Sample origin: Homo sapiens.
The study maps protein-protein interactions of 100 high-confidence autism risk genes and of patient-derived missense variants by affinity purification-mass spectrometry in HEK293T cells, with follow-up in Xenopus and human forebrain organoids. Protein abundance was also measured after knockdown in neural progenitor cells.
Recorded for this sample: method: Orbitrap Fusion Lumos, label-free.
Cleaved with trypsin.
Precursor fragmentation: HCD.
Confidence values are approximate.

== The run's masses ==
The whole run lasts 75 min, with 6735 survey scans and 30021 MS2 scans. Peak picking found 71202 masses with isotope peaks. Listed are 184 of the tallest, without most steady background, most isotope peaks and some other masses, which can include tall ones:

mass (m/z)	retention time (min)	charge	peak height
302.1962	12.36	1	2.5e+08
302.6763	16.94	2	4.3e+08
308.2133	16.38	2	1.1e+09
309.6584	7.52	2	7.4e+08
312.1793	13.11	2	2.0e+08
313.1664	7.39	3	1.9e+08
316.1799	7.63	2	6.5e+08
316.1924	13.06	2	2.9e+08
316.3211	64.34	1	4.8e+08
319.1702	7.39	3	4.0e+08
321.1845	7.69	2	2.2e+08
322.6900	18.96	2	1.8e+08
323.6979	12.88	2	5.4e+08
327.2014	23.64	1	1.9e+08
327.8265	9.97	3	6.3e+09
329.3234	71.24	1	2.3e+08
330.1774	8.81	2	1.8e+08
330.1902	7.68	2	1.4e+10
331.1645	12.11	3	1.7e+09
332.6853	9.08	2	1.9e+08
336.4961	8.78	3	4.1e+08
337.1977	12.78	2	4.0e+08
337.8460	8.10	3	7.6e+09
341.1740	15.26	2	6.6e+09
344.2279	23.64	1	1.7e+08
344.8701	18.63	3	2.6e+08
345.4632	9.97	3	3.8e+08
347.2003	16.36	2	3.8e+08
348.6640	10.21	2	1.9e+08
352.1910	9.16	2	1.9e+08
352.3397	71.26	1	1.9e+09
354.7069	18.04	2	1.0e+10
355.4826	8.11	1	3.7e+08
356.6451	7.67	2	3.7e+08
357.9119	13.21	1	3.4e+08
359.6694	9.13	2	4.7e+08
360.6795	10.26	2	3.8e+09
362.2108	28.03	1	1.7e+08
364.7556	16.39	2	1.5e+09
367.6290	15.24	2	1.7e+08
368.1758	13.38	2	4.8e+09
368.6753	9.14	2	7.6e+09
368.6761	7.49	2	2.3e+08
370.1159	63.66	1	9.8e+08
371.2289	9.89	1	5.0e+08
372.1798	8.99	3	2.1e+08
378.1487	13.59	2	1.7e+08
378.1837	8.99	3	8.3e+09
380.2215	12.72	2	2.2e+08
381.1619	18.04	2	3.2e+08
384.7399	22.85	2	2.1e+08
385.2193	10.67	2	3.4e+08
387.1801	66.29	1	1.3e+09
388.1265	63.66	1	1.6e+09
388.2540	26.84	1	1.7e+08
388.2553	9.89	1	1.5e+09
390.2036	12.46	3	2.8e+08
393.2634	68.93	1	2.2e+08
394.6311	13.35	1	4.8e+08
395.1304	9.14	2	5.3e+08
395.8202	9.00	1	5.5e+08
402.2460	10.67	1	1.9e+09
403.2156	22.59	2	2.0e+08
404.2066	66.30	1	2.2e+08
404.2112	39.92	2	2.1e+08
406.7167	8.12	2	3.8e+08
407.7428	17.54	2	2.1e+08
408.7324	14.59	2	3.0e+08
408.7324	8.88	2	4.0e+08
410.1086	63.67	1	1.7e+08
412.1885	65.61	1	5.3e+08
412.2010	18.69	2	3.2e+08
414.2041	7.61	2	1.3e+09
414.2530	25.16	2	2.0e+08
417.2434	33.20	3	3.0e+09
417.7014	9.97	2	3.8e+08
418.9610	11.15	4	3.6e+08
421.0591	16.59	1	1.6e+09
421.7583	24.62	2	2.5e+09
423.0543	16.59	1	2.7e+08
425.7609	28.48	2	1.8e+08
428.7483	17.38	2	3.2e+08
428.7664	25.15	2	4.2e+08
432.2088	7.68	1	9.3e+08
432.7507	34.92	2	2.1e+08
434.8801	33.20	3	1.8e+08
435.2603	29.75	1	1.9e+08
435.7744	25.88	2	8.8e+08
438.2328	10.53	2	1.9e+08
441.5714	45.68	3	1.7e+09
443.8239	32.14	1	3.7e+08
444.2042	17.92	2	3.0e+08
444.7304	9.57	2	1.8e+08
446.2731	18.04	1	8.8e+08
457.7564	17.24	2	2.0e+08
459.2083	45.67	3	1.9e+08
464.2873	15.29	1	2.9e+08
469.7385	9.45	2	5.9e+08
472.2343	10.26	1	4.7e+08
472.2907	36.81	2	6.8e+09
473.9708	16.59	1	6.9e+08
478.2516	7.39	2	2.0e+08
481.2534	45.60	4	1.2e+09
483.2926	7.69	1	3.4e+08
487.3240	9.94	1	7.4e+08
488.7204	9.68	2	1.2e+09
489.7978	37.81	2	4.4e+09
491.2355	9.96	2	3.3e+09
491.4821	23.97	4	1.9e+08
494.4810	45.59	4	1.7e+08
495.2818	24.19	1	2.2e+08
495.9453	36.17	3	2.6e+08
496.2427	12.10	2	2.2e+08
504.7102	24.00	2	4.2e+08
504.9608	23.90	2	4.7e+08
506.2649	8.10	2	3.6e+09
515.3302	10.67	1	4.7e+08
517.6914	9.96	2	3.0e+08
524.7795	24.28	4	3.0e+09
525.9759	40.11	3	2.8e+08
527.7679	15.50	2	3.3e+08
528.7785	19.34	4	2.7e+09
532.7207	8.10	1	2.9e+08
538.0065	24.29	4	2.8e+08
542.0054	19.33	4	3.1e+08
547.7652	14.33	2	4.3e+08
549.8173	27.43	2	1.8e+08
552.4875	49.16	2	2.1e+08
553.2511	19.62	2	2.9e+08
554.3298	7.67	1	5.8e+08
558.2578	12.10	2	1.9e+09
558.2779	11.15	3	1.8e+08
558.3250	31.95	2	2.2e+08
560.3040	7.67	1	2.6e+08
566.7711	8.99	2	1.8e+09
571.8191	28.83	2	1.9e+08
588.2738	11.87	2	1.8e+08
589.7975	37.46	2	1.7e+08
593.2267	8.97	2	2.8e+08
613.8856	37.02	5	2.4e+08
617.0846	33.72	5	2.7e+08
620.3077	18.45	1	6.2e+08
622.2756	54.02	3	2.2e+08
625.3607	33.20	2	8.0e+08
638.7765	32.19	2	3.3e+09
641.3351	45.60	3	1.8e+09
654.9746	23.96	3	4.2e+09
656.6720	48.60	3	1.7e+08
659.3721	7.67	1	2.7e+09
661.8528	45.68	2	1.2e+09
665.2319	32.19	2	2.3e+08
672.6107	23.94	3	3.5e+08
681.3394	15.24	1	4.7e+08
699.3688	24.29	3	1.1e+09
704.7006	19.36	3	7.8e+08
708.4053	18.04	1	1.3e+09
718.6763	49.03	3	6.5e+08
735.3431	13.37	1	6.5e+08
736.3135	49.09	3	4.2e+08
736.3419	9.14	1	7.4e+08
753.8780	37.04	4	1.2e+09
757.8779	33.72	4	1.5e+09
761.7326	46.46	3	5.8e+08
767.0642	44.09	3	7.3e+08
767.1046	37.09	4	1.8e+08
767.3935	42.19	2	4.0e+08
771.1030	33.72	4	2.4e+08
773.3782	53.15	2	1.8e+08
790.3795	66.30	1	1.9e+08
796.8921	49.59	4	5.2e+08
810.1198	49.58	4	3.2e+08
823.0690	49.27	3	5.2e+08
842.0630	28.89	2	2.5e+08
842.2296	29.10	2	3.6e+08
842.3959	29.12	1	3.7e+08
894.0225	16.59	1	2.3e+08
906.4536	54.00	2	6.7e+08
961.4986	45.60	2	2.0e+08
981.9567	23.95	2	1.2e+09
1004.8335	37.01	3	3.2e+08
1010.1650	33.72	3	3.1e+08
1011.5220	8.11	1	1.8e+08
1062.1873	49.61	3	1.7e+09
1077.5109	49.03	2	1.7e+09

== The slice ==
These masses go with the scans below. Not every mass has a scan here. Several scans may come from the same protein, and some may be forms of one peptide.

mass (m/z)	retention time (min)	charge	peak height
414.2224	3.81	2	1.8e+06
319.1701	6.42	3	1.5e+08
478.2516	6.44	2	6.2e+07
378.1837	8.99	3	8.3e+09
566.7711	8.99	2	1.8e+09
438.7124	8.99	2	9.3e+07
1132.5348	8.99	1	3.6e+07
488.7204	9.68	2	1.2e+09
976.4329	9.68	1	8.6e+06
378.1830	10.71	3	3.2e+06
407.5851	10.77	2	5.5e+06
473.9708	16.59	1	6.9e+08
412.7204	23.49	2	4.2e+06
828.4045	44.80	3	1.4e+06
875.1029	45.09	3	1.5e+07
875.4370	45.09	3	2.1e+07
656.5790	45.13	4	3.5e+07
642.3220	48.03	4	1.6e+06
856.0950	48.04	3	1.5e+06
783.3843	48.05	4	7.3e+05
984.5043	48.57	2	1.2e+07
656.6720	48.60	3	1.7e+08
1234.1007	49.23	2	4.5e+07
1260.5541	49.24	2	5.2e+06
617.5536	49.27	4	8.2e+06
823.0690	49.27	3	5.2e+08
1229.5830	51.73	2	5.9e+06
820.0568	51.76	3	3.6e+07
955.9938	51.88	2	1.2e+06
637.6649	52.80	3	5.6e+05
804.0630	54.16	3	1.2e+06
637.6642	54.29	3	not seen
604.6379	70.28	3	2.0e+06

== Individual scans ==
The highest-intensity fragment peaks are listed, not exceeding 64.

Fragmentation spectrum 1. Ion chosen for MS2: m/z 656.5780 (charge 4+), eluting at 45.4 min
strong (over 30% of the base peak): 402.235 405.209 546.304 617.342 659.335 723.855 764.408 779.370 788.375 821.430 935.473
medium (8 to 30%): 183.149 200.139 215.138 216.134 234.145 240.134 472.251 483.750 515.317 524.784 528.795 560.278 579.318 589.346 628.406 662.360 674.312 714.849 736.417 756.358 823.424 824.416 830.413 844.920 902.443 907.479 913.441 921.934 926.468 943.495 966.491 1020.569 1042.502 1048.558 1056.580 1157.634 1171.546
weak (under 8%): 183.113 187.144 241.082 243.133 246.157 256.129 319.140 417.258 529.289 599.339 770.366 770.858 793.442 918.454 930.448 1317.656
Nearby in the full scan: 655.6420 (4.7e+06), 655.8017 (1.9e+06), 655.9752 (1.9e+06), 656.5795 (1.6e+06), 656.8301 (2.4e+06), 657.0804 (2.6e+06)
Suggested sequence: RLFEAFGNIEEC[+57.0215]TILRGPDGNSK
Conf.: 0.99
Ion assignments: 234.15 (y2); 405.21 (y4); 674.31 (y7); 830.41 (y8); 943.50 (y9); 472.25 (y9++); 1056.58 (y10); 528.80 (y10++); 1157.63 (y11); 579.32 (y11++); 1317.66 (y12); 659.34 (y12++); 723.86 (y13++); 788.38 (y14++); 844.92 (y15++); 930.45 (y17++); 417.26 (b3); 546.30 (b4); 617.34 (b5); 764.41 (b6); 821.43 (b7); 935.47 (b8); 1048.56 (b9); 524.78 (b9++); 216.13 (y2-H2O); 926.47 (y9-NH3); 714.85 (y13-H2O++); 779.37 (y14-H2O++); 921.93 (y17-NH3++); 918.45 (b8-NH3); 966.49 (b16-H2O++); 589.35 (a5); 736.42 (a6); 907.48 (a8); 1020.57 (a9); 187.14 (int(TI-CO)); 215.14 (int(TI)); 243.13 (int(IE)); 319.14 (int(FGN))

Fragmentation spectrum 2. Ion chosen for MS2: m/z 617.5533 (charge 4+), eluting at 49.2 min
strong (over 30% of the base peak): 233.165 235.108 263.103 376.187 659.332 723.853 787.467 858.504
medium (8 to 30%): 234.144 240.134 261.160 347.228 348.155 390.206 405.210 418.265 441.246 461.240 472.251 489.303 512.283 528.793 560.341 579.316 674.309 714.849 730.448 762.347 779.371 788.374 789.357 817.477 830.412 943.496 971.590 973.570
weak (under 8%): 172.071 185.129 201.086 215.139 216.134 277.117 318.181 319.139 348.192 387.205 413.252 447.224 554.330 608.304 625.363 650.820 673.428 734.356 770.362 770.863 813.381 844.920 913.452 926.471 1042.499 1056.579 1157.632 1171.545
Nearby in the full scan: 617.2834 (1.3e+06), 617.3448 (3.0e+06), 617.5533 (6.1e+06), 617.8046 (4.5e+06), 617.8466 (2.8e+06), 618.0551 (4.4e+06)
Against scan 1, the neutral mass is about 156.10 Da lighter. The peaks in common include scan 1's y10, y10++, y11, y11++, y12++, y13++, y14++ and y15++. Moved by the same mass: that scan's b3 to 261.16 (b2 here), b4 to 390.21 (b3 here), b5 to 461.24 (b4 here), b6 to 608.30 (b5 here), b8 to 779.37 (b7 here).
Suggested sequence: LFEAFGNIEEC[+57.0215]TILRGPDGNSK
Conf.: 0.99
Ion assignments: 234.14 (y2); 348.19 (y3); 405.21 (y4); 674.31 (y7); 830.41 (y8); 943.50 (y9); 472.25 (y9++); 1056.58 (y10); 528.79 (y10++); 1157.63 (y11); 579.32 (y11++); 659.33 (y12++); 723.85 (y13++); 788.37 (y14++); 844.92 (y15++); 261.16 (b2); 390.21 (b3); 461.24 (b4); 608.30 (b5); 779.37 (b7); 216.13 (y2-H2O); 813.38 (y8-NH3); 926.47 (y9-NH3); 650.82 (y12-NH3++); 714.85 (y13-H2O++); 762.35 (b7-NH3); 233.17 (a2); 319.14 (int(FGN)); 348.16 (int(FEA))
Likely also present: DFLAGGIAAAISK, charge 2, m/z 617.35; its peaks: 263.10 (b2); 347.23 (y3); 376.19 (b3); 418.27 (y4); 447.22 (b4); 489.30 (y5); 560.34 (y6); 673.43 (y7); 730.45 (y8); 787.47 (y9); 858.50 (y10); 971.59 (y11)

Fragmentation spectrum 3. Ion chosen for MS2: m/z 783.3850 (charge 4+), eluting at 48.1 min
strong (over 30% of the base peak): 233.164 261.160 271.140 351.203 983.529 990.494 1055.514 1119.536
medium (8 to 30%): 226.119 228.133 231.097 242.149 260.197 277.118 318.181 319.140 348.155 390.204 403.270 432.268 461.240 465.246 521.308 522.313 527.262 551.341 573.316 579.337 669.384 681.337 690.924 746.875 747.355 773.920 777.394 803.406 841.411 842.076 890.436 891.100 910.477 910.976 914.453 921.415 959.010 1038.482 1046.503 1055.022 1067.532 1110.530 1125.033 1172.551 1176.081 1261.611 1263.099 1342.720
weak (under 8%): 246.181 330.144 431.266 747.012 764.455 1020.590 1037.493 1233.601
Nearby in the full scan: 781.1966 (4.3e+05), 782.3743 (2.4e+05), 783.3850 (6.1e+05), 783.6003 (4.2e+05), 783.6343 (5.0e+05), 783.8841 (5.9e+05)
Suggested sequence: LFEAFGNIEEC[+57.0215]TILRGPDGNSKGC[+57.0215]AFVK as its M+1 isotope
Conf.: 0.98
Ion assignments: 246.18 (y2); 681.34 (y6); 1067.53 (y10); 746.88 (y14++); 803.41 (y15++); 910.48 (y17++); 990.49 (y18++); 1055.02 (y19++); 1119.54 (y20++); 1176.08 (y21++); 1261.61 (y23++); 841.41 (y23+++); 890.44 (y24+++); 261.16 (b2); 390.20 (b3); 461.24 (b4); 1046.50 (y19-NH3++); 1110.53 (y20-H2O++); 233.16 (a2); 318.18 (int(AFV)); 319.14 (int(FGN)); 330.14 (int(FEA-H2O)); 348.16 (int(FEA)); 910.98 (y17++ iso1)

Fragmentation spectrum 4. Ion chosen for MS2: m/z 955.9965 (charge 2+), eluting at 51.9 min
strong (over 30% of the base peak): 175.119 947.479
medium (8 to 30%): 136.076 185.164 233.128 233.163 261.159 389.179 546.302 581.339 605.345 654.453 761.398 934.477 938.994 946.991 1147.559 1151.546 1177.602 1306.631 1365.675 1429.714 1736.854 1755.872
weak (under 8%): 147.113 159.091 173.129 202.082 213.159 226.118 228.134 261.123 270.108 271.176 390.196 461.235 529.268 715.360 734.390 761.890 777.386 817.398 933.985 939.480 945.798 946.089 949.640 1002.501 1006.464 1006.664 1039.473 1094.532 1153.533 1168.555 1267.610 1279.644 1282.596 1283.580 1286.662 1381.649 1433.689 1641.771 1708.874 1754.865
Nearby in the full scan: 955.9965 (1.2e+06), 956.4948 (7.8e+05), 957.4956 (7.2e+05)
Suggested sequence: RLFEAFGNIEECTILR
Conf.: 0.80
Next best: another sequence or form (prob. 0.20)
Ion assignments: 175.12 (y1); 605.35 (y5); 734.39 (y6); 1147.56 (y10); 1365.68 (y12); 1641.77 (y14); 1754.87 (y15); 546.30 (b4); 1177.60 (b10); 1306.63 (b11); 1736.85 (b15); 271.18 (y2-NH3); 529.27 (b4-NH3); 1708.87 (a15); 946.99 (prec-H2O++); 947.48 (prec-NH3++); 228.13 (int(NI)); 233.16 (int(LF-CO)); 261.16 (int(LF)); 461.24 (int(LFEA)); 1755.87 (y15 iso1)

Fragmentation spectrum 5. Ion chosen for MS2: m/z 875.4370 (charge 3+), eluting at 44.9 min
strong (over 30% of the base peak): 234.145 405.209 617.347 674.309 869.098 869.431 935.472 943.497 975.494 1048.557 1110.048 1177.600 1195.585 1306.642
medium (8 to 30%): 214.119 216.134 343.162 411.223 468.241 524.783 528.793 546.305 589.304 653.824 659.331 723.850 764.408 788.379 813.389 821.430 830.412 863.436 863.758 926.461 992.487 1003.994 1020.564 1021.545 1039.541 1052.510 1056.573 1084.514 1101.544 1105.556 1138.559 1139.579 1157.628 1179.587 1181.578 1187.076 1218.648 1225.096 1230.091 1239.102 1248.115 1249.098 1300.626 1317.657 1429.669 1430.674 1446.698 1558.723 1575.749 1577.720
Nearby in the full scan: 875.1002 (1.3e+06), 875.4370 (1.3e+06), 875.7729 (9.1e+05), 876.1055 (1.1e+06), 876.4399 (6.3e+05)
Suggested sequence: RLFEAFGNIEEC[+57.0215]TILRGPDGNSK as its M+1 isotope
Conf.: 0.99
Ion assignments: 234.15 (y2); 405.21 (y4); 674.31 (y7); 830.41 (y8); 943.50 (y9); 1056.57 (y10); 528.79 (y10++); 1157.63 (y11); 1317.66 (y12); 659.33 (y12++); 1446.70 (y13); 723.85 (y13++); 1575.75 (y14); 788.38 (y14++); 546.31 (b4); 764.41 (b6); 821.43 (b7); 411.22 (b7++); 935.47 (b8); 468.24 (b8++); 1048.56 (b9); 524.78 (b9++); 1177.60 (b10); 589.30 (b10++); 1306.64 (b11); 653.82 (b11++); 975.49 (b16++); 1110.05 (b19++); 1138.56 (b20++); 1195.59 (b21++); 1239.10 (b22++); 216.13 (y2-H2O); 813.39 (y8-NH3); 926.46 (y9-NH3); 1300.63 (y12-NH3); 1429.67 (y13-NH3); 1558.72 (y14-NH3); 1225.10 (y22-H2O++); 1101.54 (b19-NH3++); 1187.08 (b21-NH3++); 1230.09 (b22-H2O++); 1020.56 (a9); 869.10 (prec-H2O+++); 869.43 (prec-NH3+++); 1430.67 (y13-NH3 iso1)

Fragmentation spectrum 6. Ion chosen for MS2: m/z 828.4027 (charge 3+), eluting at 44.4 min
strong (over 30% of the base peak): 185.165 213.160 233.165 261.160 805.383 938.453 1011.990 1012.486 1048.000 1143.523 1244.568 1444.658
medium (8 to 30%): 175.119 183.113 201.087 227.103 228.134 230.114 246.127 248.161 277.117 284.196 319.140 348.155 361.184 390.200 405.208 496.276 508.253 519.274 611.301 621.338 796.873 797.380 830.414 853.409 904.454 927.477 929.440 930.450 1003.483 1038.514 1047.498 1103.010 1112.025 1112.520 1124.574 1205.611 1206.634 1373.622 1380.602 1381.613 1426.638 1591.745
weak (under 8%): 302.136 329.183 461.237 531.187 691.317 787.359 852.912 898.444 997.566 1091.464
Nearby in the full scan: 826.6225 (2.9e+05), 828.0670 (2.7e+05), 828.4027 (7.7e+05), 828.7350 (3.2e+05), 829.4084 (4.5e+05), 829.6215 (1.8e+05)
Suggested sequence: none found

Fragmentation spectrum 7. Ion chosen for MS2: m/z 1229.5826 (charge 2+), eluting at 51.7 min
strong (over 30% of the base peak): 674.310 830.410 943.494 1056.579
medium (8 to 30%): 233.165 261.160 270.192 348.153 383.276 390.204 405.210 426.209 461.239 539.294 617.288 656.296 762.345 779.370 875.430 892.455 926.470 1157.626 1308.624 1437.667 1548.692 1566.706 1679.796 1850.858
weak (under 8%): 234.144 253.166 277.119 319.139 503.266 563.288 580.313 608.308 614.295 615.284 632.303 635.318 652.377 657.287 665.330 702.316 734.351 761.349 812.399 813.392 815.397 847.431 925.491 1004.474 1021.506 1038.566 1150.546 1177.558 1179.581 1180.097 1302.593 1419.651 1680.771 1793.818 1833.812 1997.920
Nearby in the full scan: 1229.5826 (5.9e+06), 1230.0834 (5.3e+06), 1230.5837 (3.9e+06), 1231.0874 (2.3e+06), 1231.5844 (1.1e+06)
Compared with scan 2, the neutral mass is about 9.03 Da lighter. Shared peaks include scan 2's b7, y2, y4, y7, y8, y9, y10 and y11.
Suggested sequence: LFEAFGNIEEC[+47.9847]TILRGPDGNSK
Conf.: 0.90
Ion assignments: 234.14 (y2); 405.21 (y4); 617.29 (y6); 674.31 (y7); 830.41 (y8); 943.49 (y9); 1056.58 (y10); 1157.63 (y11); 1308.62 (y12); 1437.67 (y13); 1566.71 (y14); 1679.80 (y15); 1793.82 (y16); 1850.86 (y17); 1997.92 (y18); 261.16 (b2); 390.20 (b3); 461.24 (b4); 608.31 (b5); 665.33 (b6); 779.37 (b7); 892.46 (b8); 1021.51 (b9); 1150.55 (b10); 656.30 (y7-H2O); 657.29 (y7-NH3); 812.40 (y8-H2O); 813.39 (y8-NH3); 925.49 (y9-H2O); 926.47 (y9-NH3); 1038.57 (y10-H2O); 1419.65 (y13-H2O); 1548.69 (y14-H2O); 1833.81 (y17-NH3); 762.35 (b7-NH3); 875.43 (b8-NH3); 1004.47 (b9-NH3); 233.17 (a2); 580.31 (a5); 270.19 (int(LR)); 277.12 (int(FE)); 319.14 (int(FGN)); 348.15 (int(FEA)); 383.28 (int(ILR)); 426.21 (int(RGPD))

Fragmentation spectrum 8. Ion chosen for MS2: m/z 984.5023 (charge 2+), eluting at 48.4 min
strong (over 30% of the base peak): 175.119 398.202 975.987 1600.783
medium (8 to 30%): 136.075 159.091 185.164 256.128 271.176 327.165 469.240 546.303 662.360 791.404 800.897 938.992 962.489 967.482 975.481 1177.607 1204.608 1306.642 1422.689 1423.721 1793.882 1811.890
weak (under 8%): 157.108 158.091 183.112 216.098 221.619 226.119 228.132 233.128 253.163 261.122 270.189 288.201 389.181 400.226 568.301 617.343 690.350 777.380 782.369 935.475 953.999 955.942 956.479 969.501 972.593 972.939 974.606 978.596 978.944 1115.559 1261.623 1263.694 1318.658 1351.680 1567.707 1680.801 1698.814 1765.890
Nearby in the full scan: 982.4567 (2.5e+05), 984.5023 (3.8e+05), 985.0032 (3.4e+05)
Relative to scan 1, this peptide measures about 655.29 Da lighter. Shared peaks include scan 1's b4, b5 and b8. Moved by the same mass: scan 1's y8 to 175.12 (y1 here), y9 to 288.20 (y2 here), y12 to 662.36 (y5 here).
Suggested sequence: RLFEAFGNIEEC[+57.0215]TILR
Conf.: 0.99
Ion assignments: 175.12 (y1); 288.20 (y2); 662.36 (y5); 791.40 (y6); 1204.61 (y10); 1351.68 (y11); 1422.69 (y12); 1698.81 (y14); 1811.89 (y15); 270.19 (b2); 546.30 (b4); 617.34 (b5); 935.48 (b8); 1177.61 (b10); 1306.64 (b11); 1567.71 (b13); 1680.80 (b14); 1793.88 (b15); 157.11 (y1-H2O); 158.09 (y1-NH3); 271.18 (y2-NH3); 253.16 (b2-NH3); 1765.89 (a15); 975.48 (prec-H2O++); 975.99 (prec-NH3++); 228.13 (int(NI))

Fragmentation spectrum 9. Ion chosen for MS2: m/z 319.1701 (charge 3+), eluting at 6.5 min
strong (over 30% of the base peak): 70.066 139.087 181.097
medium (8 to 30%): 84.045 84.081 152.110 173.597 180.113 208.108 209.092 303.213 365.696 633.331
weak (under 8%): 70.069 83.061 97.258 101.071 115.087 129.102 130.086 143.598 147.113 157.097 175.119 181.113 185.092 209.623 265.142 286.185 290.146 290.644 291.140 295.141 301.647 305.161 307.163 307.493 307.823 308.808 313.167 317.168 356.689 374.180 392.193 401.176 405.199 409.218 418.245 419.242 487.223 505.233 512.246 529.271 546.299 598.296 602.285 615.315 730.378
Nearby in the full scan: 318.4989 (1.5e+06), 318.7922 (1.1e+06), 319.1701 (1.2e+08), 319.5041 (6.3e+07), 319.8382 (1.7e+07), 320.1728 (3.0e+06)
Suggested sequence: QPPSQDRK
Conf.: 0.99
Ion assignments: 147.11 (y1); 303.21 (y2); 152.11 (y2++); 209.62 (y3++); 546.30 (y4); 633.33 (y5); 317.17 (y5++); 730.38 (y6); 365.70 (y6++); 405.20 (b7++); 129.10 (y1-H2O); 130.09 (y1-NH3); 286.19 (y2-NH3); 143.60 (y2-NH3++); 529.27 (y4-NH3); 265.14 (y4-NH3++); 615.32 (y5-H2O); 356.69 (y6-H2O++); 208.11 (b2-H2O); 209.09 (b2-NH3); 305.16 (b3-H2O); 392.19 (b4-H2O); 101.07 (a1); 313.17 (prec-H2O+++); 157.10 (int(PS-CO)); 185.09 (int(PS)); 487.22 (int(SQDR)); 70.07 (Imm-P); 84.05 (Imm-Q-NH3); 84.08 (Imm-K-NH3)

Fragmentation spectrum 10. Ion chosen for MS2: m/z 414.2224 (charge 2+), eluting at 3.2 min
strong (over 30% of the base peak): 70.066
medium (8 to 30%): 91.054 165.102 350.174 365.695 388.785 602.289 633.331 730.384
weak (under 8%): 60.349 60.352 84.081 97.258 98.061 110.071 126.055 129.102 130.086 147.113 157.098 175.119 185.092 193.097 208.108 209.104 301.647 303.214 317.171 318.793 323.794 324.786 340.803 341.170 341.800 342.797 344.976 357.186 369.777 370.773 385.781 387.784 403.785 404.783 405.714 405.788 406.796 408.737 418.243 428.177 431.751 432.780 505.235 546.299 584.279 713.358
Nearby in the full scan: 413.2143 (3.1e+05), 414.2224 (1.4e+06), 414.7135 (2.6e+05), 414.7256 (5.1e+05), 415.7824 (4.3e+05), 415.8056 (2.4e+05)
Relative to scan 9, the neutral mass is about 128.06 Da lighter. Shared peaks include that scan's y1, y2, y4, y5, y5++, y6 and y6++. Shifted by that mass, divided by the ion's charge: scan 9's b7++ to 341.17 (b6++ here).
Suggested sequence: PPSQDRK
Conf.: 0.99
Ion assignments: 147.11 (y1); 303.21 (y2); 418.24 (y3); 546.30 (y4); 633.33 (y5); 317.17 (y5++); 730.38 (y6); 365.70 (y6++); 341.17 (b6++); 129.10 (y1-H2O); 130.09 (y1-NH3); 713.36 (y6-NH3); 357.19 (y6-NH3++); 405.71 (prec-NH3++); 157.10 (int(PS-CO)); 185.09 (int(PS)); 428.18 (int(PSQD)); 584.28 (int(PSQDR)); 70.07 (Imm-P); 84.08 (Imm-K-NH3)

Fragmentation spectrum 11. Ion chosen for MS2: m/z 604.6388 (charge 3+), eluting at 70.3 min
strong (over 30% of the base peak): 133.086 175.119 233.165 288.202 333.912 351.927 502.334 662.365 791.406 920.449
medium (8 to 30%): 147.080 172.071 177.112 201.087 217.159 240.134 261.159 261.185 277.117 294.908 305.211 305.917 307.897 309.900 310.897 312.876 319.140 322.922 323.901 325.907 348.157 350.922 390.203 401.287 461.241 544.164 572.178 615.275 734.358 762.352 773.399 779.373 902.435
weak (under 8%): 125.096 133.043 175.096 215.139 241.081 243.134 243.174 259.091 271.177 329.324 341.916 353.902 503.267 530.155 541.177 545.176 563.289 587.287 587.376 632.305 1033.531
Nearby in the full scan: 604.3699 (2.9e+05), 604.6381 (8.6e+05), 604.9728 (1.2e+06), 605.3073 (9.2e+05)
Against scan 8, the neutral mass is about 156.10 Da lighter. The peaks in common include that scan's y1, y2, y5 and y6. Moved by the same mass: scan 8's b4 to 390.20 (b3 here), b5 to 461.24 (b4 here), b8 to 779.37 (b7 here).
Suggested sequence: LFEAFGNIEEC[+57.0215]TILR
Conf.: 0.99
Ion assignments: 175.12 (y1); 288.20 (y2); 401.29 (y3); 502.33 (y4); 662.37 (y5); 791.41 (y6); 920.45 (y7); 1033.53 (y8); 261.16 (b2); 390.20 (b3); 461.24 (b4); 779.37 (b7); 271.18 (y2-NH3); 773.40 (y6-H2O); 902.44 (y7-H2O); 762.35 (b7-NH3); 233.17 (a2); 172.07 (int(GN)); 201.09 (int(EA)); 215.14 (int(TI)); 241.08 (int(EE-H2O)); 243.13 (int(IE)); 259.09 (int(EE)); 277.12 (int(FE)); 319.14 (int(FGN)); 348.16 (int(FEA)); 133.04 (Imm-C(cam))

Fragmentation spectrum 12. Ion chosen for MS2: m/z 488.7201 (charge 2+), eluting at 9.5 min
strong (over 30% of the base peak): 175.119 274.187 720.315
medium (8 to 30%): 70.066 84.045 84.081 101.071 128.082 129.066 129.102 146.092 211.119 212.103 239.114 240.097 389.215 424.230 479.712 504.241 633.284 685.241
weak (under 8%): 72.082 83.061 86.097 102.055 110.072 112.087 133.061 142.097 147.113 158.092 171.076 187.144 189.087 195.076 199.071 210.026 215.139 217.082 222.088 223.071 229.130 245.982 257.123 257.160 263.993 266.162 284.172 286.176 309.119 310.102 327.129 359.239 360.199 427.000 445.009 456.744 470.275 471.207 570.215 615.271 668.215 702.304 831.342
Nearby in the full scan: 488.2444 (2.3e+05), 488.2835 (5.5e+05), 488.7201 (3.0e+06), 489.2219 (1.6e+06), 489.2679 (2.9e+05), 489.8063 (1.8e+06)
Suggested sequence: QQSEDDVR
Conf.: 0.99
Ion assignments: 175.12 (y1); 274.19 (y2); 389.22 (y3); 504.24 (y4); 633.28 (y5); 720.32 (y6); 257.12 (b2); 158.09 (y1-NH3); 257.16 (y2-NH3); 615.27 (y5-H2O); 702.30 (y6-H2O); 831.34 (y7-NH3); 239.11 (b2-H2O); 240.10 (b2-NH3); 327.13 (b3-NH3); 570.22 (b5-H2O); 685.24 (b6-H2O); 101.07 (a1); 229.13 (a2); 479.71 (prec-H2O++); 189.09 (int(SE-CO)); 199.07 (int(SE-H2O)); 217.08 (int(SE)); 72.08 (Imm-V); 84.05 (Imm-E-H2O); 102.06 (Imm-E); 112.09 (Imm-R-NH3)

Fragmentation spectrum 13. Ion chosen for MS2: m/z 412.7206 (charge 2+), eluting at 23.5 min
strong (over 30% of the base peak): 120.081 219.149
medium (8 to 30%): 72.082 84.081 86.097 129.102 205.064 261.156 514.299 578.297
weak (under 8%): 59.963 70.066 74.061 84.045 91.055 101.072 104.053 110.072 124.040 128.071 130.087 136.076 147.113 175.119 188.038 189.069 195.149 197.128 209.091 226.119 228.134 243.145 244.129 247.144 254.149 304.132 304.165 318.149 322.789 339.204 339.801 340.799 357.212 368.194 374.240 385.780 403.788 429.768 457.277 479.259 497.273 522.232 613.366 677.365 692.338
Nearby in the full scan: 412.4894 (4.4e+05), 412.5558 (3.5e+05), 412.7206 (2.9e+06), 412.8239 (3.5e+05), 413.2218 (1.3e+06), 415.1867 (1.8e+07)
Suggested sequence: FVGM[+15.9949]LNK
Conf.: 0.99
Ion assignments: 147.11 (y1); 261.16 (y2); 374.24 (y3); 578.30 (y5); 677.37 (y6); 247.14 (b2); 304.17 (b3); 129.10 (y1-H2O); 130.09 (y1-NH3); 243.15 (y2-H2O); 244.13 (y2-NH3); 357.21 (y3-NH3); 457.28 (y4-CH4SO); 514.30 (y5-CH4SO); 613.37 (y6-CH4SO); 219.15 (a2); 205.06 (int(GM[+15.9949])); 228.13 (int(LN)); 304.13 (int(VGM[+15.9949])); 318.15 (int(GM[+15.9949]L)); 72.08 (Imm-V); 84.08 (Imm-K-NH3); 86.10 (Imm-L/I); 104.05 (Imm-M); 120.08 (Imm-F)

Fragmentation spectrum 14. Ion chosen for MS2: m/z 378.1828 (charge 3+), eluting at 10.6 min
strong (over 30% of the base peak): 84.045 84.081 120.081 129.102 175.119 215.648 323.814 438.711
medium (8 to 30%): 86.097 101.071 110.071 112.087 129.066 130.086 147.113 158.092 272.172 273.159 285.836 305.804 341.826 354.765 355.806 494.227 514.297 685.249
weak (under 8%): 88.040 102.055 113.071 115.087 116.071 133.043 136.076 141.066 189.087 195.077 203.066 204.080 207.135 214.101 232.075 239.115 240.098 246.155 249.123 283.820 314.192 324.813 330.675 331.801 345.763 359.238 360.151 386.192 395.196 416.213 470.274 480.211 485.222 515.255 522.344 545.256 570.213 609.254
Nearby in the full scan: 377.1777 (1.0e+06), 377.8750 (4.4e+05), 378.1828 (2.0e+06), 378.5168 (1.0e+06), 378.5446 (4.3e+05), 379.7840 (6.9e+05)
Suggested sequence: QQSEDDVRR
Conf.: 0.99
Ion assignments: 175.12 (y1); 215.65 (y3++); 273.16 (y4++); 330.68 (y5++); 395.20 (y6++); 438.71 (y7++); 158.09 (y1-NH3); 314.19 (y2-NH3); 207.14 (y3-NH3++); 386.19 (y6-H2O++); 494.23 (y8-NH3++); 239.12 (b2-H2O); 240.10 (b2-NH3); 570.21 (b5-H2O); 101.07 (a1); 84.05 (Imm-E-H2O); 88.04 (Imm-D); 102.06 (Imm-E); 112.09 (Imm-R-NH3)

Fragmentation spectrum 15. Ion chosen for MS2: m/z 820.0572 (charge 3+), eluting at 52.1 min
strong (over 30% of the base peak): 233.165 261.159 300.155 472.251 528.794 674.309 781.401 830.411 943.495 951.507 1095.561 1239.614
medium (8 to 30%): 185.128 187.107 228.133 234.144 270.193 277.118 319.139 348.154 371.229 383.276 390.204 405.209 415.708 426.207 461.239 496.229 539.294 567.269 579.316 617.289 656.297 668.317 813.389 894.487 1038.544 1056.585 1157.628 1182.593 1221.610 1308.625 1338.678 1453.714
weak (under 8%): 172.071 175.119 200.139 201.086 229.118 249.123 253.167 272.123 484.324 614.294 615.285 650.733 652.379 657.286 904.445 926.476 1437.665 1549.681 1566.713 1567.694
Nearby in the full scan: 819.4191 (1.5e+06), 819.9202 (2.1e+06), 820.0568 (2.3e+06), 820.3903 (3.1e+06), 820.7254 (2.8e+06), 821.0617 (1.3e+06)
The same neutral mass as scan 7, at another charge and at about the same time. Recurring here: that scan's y7, y8, y9, y10, y11, y12, y13 and y14.
Suggested sequence: LFEAFGNIEEC[+47.9847]TILRGPDGNSK
Conf.: 0.90
Ion assignments: 234.14 (y2); 405.21 (y4); 617.29 (y6); 674.31 (y7); 830.41 (y8); 415.71 (y8++); 943.50 (y9); 472.25 (y9++); 1056.59 (y10); 528.79 (y10++); 1157.63 (y11); 579.32 (y11++); 1308.63 (y12); 1437.67 (y13); 1566.71 (y14); 261.16 (b2); 390.20 (b3); 461.24 (b4); 656.30 (y7-H2O); 657.29 (y7-NH3); 813.39 (y8-NH3); 926.48 (y9-NH3); 1549.68 (y14-NH3); 233.17 (a2); 172.07 (int(GN)); 200.14 (int(NI-CO)); 201.09 (int(EA)); 228.13 (int(NI)); 249.12 (int(FE-CO)); 270.19 (int(LR)); 277.12 (int(FE)); 319.14 (int(FGN)); 348.15 (int(FEA)); 383.28 (int(ILR)); 426.21 (int(RGPD)); 484.32 (int(TILR))

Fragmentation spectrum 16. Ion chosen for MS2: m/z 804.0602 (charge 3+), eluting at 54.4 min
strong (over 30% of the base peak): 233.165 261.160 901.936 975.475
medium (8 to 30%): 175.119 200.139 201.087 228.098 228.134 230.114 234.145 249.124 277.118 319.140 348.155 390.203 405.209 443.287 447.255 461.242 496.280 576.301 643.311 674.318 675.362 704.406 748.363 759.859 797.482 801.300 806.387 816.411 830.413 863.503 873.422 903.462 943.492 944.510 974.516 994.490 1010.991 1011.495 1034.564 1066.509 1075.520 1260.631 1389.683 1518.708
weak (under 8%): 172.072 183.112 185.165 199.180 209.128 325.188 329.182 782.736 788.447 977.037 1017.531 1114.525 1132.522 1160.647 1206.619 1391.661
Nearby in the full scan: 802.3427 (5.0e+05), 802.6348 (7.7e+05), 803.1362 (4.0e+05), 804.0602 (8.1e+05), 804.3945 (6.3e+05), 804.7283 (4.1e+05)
Against scan 2, this peptide measures about 57.03 Da lighter. Shared peaks include scan 2's b2, b3, b4, y2, y4, y7, y8 and y9. Shifted by that mass, divided by the ion's charge: that scan's y14++ to 759.86, y15++ to 816.41.
Suggested sequence: LFEAFGNIEECTILRGPDGNSK
Conf.: 0.99
Ion assignments: 234.15 (y2); 405.21 (y4); 674.32 (y7); 830.41 (y8); 943.49 (y9); 1260.63 (y12); 1389.68 (y13); 1518.71 (y14); 759.86 (y14++); 816.41 (y15++); 873.42 (y16++); 901.94 (y17++); 975.48 (y18++); 1010.99 (y19++); 1075.52 (y20++); 261.16 (b2); 390.20 (b3); 461.24 (b4); 1132.52 (b21++); 1066.51 (y20-H2O++); 994.49 (b18-H2O++); 233.17 (a2); 172.07 (int(GN)); 200.14 (int(NI-CO)); 201.09 (int(EA)); 228.13 (int(NI)); 249.12 (int(FE-CO)); 277.12 (int(FE)); 319.14 (int(FGN)); 348.16 (int(FEA)); 1011.50 (y19++ iso1)

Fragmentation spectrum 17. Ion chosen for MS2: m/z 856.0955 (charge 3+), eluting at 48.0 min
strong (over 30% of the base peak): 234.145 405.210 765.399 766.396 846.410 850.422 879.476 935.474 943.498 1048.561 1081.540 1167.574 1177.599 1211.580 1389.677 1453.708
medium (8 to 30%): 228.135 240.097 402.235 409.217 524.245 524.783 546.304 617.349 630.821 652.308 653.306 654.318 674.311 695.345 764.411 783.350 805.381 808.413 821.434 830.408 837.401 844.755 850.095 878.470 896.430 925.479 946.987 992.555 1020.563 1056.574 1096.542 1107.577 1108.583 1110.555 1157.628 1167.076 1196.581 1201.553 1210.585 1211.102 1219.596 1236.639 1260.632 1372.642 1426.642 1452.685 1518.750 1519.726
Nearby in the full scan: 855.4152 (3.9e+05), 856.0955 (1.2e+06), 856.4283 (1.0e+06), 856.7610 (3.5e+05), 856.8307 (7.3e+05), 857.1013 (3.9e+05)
Against scan 1, the neutral mass is about 57.02 Da lighter. The peaks in common include that scan's b9++, y2, y4, y7, y8, y9, y10 and y11. Moved by the same mass, divided by the ion's charge: scan 1's y12 to 1260.63, y12++ to 630.82, y13++ to 695.35.
Suggested sequence: RLFEAFGNIEECTILRGPDGNSK
Conf.: 0.99
Ion assignments: 234.15 (y2); 405.21 (y4); 674.31 (y7); 830.41 (y8); 943.50 (y9); 1056.57 (y10); 1157.63 (y11); 1260.63 (y12); 630.82 (y12++); 1389.68 (y13); 695.35 (y13++); 546.30 (b4); 617.35 (b5); 764.41 (b6); 821.43 (b7); 935.47 (b8); 1048.56 (b9); 524.78 (b9++); 1177.60 (b10); 946.99 (b16++); 1081.54 (b19++); 1167.08 (b21++); 1210.59 (b22++); 925.48 (y9-H2O); 1372.64 (y13-NH3); 1196.58 (y22-H2O++); 1020.56 (a9); 850.10 (prec-H2O+++); 850.42 (prec-NH3+++); 228.14 (int(NI)); 1167.57 (b21++ iso1)

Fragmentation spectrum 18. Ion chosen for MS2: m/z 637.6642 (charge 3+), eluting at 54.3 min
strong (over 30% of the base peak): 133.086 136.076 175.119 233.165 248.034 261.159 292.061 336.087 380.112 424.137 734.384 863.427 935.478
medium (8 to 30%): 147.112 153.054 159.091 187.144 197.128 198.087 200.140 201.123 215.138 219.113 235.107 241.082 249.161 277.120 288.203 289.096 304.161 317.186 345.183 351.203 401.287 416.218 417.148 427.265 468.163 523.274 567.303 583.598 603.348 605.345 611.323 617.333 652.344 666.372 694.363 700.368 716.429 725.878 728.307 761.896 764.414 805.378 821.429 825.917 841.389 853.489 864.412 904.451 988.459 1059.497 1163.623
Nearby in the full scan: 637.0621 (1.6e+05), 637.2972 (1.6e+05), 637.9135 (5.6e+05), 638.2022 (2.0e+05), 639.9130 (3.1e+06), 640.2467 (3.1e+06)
Compared with scan 8, the neutral mass is about 57.02 Da lighter. Recurring here: scan 8's b5, b8, y1 and y2. Shifted by that mass: that scan's y5 to 605.35, y6 to 734.38.
Suggested sequence: RLFEAFGNIEECTILR
Conf.: 0.99
Ion assignments: 175.12 (y1); 288.20 (y2); 401.29 (y3); 605.35 (y5); 734.38 (y6); 863.43 (y7); 617.33 (b5); 764.41 (b6); 821.43 (b7); 935.48 (b8)

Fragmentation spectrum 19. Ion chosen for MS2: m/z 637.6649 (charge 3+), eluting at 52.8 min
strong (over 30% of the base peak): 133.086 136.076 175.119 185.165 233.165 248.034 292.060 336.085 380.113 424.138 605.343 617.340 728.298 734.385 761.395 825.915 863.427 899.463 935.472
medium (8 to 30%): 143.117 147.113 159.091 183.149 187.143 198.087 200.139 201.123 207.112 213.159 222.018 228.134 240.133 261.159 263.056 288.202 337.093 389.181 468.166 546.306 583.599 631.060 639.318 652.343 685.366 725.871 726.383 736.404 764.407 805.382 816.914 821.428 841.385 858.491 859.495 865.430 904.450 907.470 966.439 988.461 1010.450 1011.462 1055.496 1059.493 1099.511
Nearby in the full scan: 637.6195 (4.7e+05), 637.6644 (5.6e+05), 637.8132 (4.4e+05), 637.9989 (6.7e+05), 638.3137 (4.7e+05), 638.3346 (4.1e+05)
The same precursor as scan 18. Shared peaks include scan 18's b6, b7, b8, y1, y2, y5, y6 and y7.
Suggested sequence: RLFEAFGNIEECTILR
Conf.: 0.99
Ion assignments: 175.12 (y1); 288.20 (y2); 605.34 (y5); 734.39 (y6); 863.43 (y7); 546.31 (b4); 617.34 (b5); 764.41 (b6); 821.43 (b7); 935.47 (b8); 639.32 (y11-NH3++)

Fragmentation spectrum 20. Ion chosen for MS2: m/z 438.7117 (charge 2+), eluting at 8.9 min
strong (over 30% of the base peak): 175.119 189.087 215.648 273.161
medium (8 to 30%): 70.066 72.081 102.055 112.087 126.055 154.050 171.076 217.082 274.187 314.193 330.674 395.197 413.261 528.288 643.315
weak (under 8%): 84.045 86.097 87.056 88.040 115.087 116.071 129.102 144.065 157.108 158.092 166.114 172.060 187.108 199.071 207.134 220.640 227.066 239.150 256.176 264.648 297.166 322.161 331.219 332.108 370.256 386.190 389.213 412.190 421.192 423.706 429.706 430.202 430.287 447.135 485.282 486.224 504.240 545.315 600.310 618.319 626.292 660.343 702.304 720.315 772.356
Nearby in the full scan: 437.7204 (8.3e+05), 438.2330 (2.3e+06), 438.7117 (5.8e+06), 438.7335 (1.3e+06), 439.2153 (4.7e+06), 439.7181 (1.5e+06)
Compared with scan 14, the neutral mass is about 256.12 Da lighter. Shared peaks include that scan's y1, y4++, y5++ and y6++.
Suggested sequence: SEDDVRR
Conf.: 0.99
Ion assignments: 175.12 (y1); 331.22 (y2); 430.29 (y3); 545.32 (y4); 273.16 (y4++); 660.34 (y5); 330.67 (y5++); 395.20 (y6++); 217.08 (b2); 332.11 (b3); 447.14 (b4); 702.30 (b6); 157.11 (y1-H2O); 158.09 (y1-NH3); 314.19 (y2-NH3); 413.26 (y3-NH3); 528.29 (y4-NH3); 264.65 (y4-NH3++); 643.32 (y5-NH3); 322.16 (y5-NH3++); 772.36 (y6-NH3); 386.19 (y6-H2O++); 199.07 (b2-H2O); 189.09 (a2); 429.71 (prec-H2O++); 430.20 (prec-NH3++); 256.18 (int(VR)); 72.08 (Imm-V); 84.05 (Imm-E-H2O); 88.04 (Imm-D); 102.06 (Imm-E); 112.09 (Imm-R-NH3)

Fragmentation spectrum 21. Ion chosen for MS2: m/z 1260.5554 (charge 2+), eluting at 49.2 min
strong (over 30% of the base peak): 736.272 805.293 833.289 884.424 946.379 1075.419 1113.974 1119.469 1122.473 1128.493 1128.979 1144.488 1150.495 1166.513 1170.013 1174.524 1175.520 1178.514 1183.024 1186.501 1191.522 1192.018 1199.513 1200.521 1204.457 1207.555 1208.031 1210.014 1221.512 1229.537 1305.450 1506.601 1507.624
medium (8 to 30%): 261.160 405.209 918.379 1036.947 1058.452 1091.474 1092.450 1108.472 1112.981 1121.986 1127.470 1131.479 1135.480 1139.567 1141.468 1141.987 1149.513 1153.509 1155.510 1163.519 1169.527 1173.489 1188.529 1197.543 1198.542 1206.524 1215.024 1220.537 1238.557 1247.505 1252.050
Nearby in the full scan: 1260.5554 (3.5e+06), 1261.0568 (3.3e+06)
Suggested sequence: LFEAFGNIEEC[+57.0215]TILRGPDGNSK, carrying an iron(III) ion in place of three protons (+52.911 Da) at an undetermined site
Conf.: 0.40
Next best: another sequence or form (prob. 0.60)
Ion assignments: 405.21 (y4); 261.16 (b2); 1058.45 (b18++); 1121.99 (y20-NH3++); 1135.48 (b20-NH3++); 1178.51 (b21-H2O++); 1252.05 (prec-NH3++)

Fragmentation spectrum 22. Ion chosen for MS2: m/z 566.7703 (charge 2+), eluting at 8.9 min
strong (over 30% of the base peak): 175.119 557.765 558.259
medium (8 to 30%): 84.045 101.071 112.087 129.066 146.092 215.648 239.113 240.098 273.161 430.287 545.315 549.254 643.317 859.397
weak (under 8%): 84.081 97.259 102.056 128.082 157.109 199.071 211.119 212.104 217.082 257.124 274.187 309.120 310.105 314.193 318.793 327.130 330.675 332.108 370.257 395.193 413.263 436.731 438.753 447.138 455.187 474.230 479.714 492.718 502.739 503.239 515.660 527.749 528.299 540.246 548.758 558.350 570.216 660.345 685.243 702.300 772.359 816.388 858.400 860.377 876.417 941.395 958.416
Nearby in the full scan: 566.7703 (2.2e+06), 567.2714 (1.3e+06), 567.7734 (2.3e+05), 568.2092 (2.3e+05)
The same neutral mass as scan 14, in a different charge state, but 2 min earlier. The peaks in common include scan 14's y1, y4++, y5++ and y6++.
Suggested sequence: QQSEDDVRR
Conf.: 0.99
Ion assignments: 175.12 (y1); 430.29 (y3); 545.32 (y4); 273.16 (y4++); 660.35 (y5); 330.68 (y5++); 395.19 (y6++); 876.42 (y7); 502.74 (y8++); 257.12 (b2); 958.42 (b8); 479.71 (b8++); 157.11 (y1-H2O); 314.19 (y2-NH3); 413.26 (y3-NH3); 643.32 (y5-NH3); 772.36 (y6-NH3); 858.40 (y7-H2O); 859.40 (y7-NH3); 239.11 (b2-H2O); 240.10 (b2-NH3); 327.13 (b3-NH3); 455.19 (b4-H2O); 570.22 (b5-H2O); 685.24 (b6-H2O); 941.40 (b8-NH3); 101.07 (a1); 557.77 (prec-H2O++); 558.26 (prec-NH3++); 199.07 (int(SE-H2O)); 217.08 (int(SE)); 332.11 (int(SED)); 447.14 (int(SEDD)); 84.05 (Imm-E-H2O); 102.06 (Imm-E); 112.09 (Imm-R-NH3)

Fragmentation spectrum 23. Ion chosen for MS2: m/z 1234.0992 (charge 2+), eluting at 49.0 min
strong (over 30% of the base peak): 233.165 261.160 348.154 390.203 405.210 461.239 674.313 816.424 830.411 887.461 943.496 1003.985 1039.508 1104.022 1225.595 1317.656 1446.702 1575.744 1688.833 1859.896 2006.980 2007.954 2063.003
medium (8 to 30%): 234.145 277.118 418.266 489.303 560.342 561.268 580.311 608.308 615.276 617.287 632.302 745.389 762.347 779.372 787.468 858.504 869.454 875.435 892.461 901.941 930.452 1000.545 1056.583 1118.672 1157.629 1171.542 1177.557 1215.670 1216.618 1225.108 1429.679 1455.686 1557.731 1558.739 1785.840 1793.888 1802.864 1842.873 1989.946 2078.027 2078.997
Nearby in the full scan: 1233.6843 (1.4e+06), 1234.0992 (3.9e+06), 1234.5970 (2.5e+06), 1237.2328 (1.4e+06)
The same neutral mass as scan 2, in a different charge state and at about the same time. Recurring here: scan 2's b7, y2, y4, y7, y8, y9, y10 and y11.
Suggested sequence: LFEAFGNIEEC[+57.0215]TILRGPDGNSK
Conf.: 0.99
Ion assignments: 234.15 (y2); 405.21 (y4); 617.29 (y6); 674.31 (y7); 830.41 (y8); 943.50 (y9); 1056.58 (y10); 1157.63 (y11); 1317.66 (y12); 1446.70 (y13); 1575.74 (y14); 1688.83 (y15); 1802.86 (y16); 901.94 (y16++); 1859.90 (y17); 930.45 (y17++); 2006.98 (y18); 1003.99 (y18++); 1039.51 (y19++); 1104.02 (y20++); 1177.56 (y21++); 261.16 (b2); 390.20 (b3); 461.24 (b4); 608.31 (b5); 779.37 (b7); 892.46 (b8); 1793.89 (b15); 2063.00 (b18); 1429.68 (y13-NH3); 1557.73 (y14-H2O); 1785.84 (y16-NH3); 1842.87 (y17-NH3); 1989.95 (y18-NH3); 762.35 (b7-NH3); 875.44 (b8-NH3); 233.17 (a2); 580.31 (a5); 1225.11 (prec-H2O++); 1225.60 (prec-NH3++); 277.12 (int(FE)); 348.15 (int(FEA)); 1558.74 (y14-H2O iso1)

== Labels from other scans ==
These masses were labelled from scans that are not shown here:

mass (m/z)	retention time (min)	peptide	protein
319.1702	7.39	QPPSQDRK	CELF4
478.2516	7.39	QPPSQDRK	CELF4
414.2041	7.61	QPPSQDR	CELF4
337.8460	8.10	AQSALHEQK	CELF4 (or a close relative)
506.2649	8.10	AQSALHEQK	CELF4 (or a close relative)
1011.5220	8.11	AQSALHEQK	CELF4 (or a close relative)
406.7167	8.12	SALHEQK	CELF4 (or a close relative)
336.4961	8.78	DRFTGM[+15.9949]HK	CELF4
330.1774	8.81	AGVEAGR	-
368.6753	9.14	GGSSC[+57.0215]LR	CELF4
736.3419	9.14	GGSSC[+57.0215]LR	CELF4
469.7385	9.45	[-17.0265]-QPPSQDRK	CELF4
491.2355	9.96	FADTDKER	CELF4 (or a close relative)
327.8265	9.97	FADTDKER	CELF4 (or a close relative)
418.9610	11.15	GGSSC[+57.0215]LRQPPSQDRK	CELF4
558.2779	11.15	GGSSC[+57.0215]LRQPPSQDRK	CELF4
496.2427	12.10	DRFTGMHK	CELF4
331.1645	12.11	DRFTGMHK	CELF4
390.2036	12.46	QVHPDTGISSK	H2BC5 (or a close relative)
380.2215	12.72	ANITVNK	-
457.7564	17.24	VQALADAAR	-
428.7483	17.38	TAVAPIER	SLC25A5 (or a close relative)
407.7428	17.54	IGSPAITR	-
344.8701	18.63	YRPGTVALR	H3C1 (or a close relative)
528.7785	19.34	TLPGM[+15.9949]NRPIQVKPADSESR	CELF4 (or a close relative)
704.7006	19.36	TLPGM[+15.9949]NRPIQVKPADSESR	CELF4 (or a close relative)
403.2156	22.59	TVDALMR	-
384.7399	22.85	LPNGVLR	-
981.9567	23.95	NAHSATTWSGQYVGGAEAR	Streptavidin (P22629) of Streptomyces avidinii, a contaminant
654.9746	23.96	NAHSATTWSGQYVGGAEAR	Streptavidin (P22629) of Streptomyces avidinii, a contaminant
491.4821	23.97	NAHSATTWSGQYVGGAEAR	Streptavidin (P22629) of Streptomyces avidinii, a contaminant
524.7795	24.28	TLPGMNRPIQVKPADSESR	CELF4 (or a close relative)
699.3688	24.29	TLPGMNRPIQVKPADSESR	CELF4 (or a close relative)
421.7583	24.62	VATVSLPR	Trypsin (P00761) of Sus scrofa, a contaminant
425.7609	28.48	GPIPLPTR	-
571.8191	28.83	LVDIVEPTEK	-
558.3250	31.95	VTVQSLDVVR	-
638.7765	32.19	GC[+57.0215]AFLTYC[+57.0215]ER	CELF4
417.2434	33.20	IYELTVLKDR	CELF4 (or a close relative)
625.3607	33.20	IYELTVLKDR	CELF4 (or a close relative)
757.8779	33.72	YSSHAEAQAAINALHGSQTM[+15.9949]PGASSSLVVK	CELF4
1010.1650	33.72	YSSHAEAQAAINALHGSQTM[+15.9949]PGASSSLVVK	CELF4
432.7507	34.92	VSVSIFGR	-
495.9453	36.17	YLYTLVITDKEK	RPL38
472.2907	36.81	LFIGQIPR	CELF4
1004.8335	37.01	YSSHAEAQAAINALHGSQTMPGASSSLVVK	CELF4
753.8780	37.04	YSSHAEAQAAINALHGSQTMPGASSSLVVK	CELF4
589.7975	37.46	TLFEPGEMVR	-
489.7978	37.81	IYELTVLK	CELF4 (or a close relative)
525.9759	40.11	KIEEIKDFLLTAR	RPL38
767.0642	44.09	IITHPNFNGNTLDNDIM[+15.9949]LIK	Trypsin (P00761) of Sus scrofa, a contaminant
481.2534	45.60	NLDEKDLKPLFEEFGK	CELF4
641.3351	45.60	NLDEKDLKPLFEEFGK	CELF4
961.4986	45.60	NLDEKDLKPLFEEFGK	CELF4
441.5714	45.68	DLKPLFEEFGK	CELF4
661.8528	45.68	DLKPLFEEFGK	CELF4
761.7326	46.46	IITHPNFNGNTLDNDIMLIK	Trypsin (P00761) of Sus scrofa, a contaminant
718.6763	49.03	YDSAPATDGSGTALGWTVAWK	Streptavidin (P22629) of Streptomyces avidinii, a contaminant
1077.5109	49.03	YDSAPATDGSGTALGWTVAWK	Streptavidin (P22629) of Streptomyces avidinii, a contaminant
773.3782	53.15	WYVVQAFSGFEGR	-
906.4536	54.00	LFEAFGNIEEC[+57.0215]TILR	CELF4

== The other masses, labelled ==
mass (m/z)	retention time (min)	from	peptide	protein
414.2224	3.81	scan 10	PPSQDRK	CELF4
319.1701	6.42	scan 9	QPPSQDRK	CELF4
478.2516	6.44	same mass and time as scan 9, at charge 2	QPPSQDRK	CELF4
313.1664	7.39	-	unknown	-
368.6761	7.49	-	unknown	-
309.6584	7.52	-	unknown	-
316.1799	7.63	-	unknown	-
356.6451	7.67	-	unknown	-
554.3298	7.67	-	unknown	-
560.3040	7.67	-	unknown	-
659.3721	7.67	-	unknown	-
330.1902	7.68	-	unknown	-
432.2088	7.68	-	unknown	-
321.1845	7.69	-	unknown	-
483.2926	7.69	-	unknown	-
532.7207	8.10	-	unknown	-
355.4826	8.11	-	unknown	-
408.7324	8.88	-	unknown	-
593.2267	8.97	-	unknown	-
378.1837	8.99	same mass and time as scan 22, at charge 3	QQSEDDVRR	CELF4
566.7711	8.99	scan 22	QQSEDDVRR	CELF4
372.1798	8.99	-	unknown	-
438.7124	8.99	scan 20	SEDDVRR	CELF4
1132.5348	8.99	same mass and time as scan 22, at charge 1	QQSEDDVRR	CELF4
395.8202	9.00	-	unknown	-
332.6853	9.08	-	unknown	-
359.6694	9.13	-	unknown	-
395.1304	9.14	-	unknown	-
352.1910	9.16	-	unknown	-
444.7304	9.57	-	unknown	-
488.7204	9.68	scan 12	QQSEDDVR	CELF4
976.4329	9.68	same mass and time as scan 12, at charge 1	QQSEDDVR	CELF4
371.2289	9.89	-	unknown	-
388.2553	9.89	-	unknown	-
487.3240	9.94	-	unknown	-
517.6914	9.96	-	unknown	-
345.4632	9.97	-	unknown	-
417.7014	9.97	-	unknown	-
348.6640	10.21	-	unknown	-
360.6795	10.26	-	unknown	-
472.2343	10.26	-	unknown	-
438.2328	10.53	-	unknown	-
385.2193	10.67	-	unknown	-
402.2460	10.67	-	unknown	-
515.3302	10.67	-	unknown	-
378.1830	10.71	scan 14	QQSEDDVRR	CELF4
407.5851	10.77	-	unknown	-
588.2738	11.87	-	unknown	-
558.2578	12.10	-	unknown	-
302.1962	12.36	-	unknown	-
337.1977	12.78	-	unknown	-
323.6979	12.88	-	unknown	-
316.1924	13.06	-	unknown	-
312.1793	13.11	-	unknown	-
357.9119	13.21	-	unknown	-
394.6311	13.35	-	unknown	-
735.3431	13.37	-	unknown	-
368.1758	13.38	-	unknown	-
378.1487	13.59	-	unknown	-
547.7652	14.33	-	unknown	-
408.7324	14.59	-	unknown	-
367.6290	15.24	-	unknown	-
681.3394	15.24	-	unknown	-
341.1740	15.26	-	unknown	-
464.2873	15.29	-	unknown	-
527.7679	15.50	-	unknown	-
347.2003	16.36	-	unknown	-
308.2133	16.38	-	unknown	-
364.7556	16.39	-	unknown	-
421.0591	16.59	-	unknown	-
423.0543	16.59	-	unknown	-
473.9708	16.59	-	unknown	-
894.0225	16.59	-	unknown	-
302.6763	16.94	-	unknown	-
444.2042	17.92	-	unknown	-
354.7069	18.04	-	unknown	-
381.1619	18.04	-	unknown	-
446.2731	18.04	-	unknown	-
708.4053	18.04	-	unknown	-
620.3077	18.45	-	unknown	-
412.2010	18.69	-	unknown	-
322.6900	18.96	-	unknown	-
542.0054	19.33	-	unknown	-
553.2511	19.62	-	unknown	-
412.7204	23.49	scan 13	FVGM[+15.9949]LNK	CELF4 (or a close relative)
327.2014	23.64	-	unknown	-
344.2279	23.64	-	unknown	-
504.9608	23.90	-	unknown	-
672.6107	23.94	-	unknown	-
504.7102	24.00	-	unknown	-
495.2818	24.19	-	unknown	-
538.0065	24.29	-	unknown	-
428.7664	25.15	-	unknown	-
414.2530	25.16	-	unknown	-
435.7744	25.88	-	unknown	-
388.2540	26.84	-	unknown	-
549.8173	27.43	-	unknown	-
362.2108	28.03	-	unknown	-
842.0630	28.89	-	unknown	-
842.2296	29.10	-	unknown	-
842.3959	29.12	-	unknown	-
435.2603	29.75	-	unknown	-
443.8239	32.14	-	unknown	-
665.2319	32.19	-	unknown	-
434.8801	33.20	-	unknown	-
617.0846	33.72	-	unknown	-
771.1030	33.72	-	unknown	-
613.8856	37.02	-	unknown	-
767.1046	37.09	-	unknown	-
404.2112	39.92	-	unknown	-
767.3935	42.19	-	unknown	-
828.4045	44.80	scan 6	unknown	-
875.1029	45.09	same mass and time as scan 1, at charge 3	RLFEAFGNIEEC[+57.0215]TILRGPDGNSK	CELF4
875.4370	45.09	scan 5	RLFEAFGNIEEC[+57.0215]TILRGPDGNSK as its M+1 isotope	CELF4
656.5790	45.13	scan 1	RLFEAFGNIEEC[+57.0215]TILRGPDGNSK	CELF4
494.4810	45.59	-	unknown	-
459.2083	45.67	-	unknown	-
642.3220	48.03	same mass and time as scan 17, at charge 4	RLFEAFGNIEECTILRGPDGNSK	CELF4
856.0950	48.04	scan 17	RLFEAFGNIEECTILRGPDGNSK	CELF4
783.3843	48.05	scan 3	LFEAFGNIEEC[+57.0215]TILRGPDGNSKGC[+57.0215]AFVK as its M+1 isotope	CELF4
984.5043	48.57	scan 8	RLFEAFGNIEEC[+57.0215]TILR	CELF4
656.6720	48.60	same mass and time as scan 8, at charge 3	RLFEAFGNIEEC[+57.0215]TILR	CELF4
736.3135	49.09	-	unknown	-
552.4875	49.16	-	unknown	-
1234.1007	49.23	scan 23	LFEAFGNIEEC[+57.0215]TILRGPDGNSK	CELF4
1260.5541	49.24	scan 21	LFEAFGNIEEC[+57.0215]TILRGPDGNSK with an iron(III) ion in place of three protons (+52.911 Da) (unlocalised) (only a guess)	CELF4, if the peptide is right
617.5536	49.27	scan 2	LFEAFGNIEEC[+57.0215]TILRGPDGNSK	CELF4
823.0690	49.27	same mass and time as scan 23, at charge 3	LFEAFGNIEEC[+57.0215]TILRGPDGNSK	CELF4
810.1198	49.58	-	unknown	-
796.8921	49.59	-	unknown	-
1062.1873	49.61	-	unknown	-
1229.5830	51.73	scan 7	LFEAFGNIEEC[+47.9847]TILRGPDGNSK	CELF4
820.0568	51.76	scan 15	LFEAFGNIEEC[+47.9847]TILRGPDGNSK	CELF4
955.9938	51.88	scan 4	RLFEAFGNIEECTILR (uncertain)	CELF4, if the peptide is right
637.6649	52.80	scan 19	RLFEAFGNIEECTILR	CELF4
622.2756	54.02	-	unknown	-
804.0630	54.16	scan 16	LFEAFGNIEECTILRGPDGNSK	CELF4
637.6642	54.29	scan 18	RLFEAFGNIEECTILR	CELF4
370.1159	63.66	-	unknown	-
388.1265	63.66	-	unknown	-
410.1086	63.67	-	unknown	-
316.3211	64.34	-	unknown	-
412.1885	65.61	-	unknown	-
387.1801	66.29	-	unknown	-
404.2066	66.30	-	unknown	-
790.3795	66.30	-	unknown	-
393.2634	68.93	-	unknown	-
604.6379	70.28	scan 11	LFEAFGNIEEC[+57.0215]TILR	CELF4
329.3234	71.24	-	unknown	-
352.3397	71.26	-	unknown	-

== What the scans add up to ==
- Scans 1, 2, 3, 5, 7, 8, 9, 10, 11, 12, 13, 14, 15, 16, 17, 18, 19, 20, 22 and 23: 11 peptides of CUGBP Elav-like family member 4 (CELF4, Q9BZC1). These scans cover residues 146-153 and 155-198 of its 486 residues. 1 of the peptides could also come from a close relative. Scans 4 and 21 may belong here too.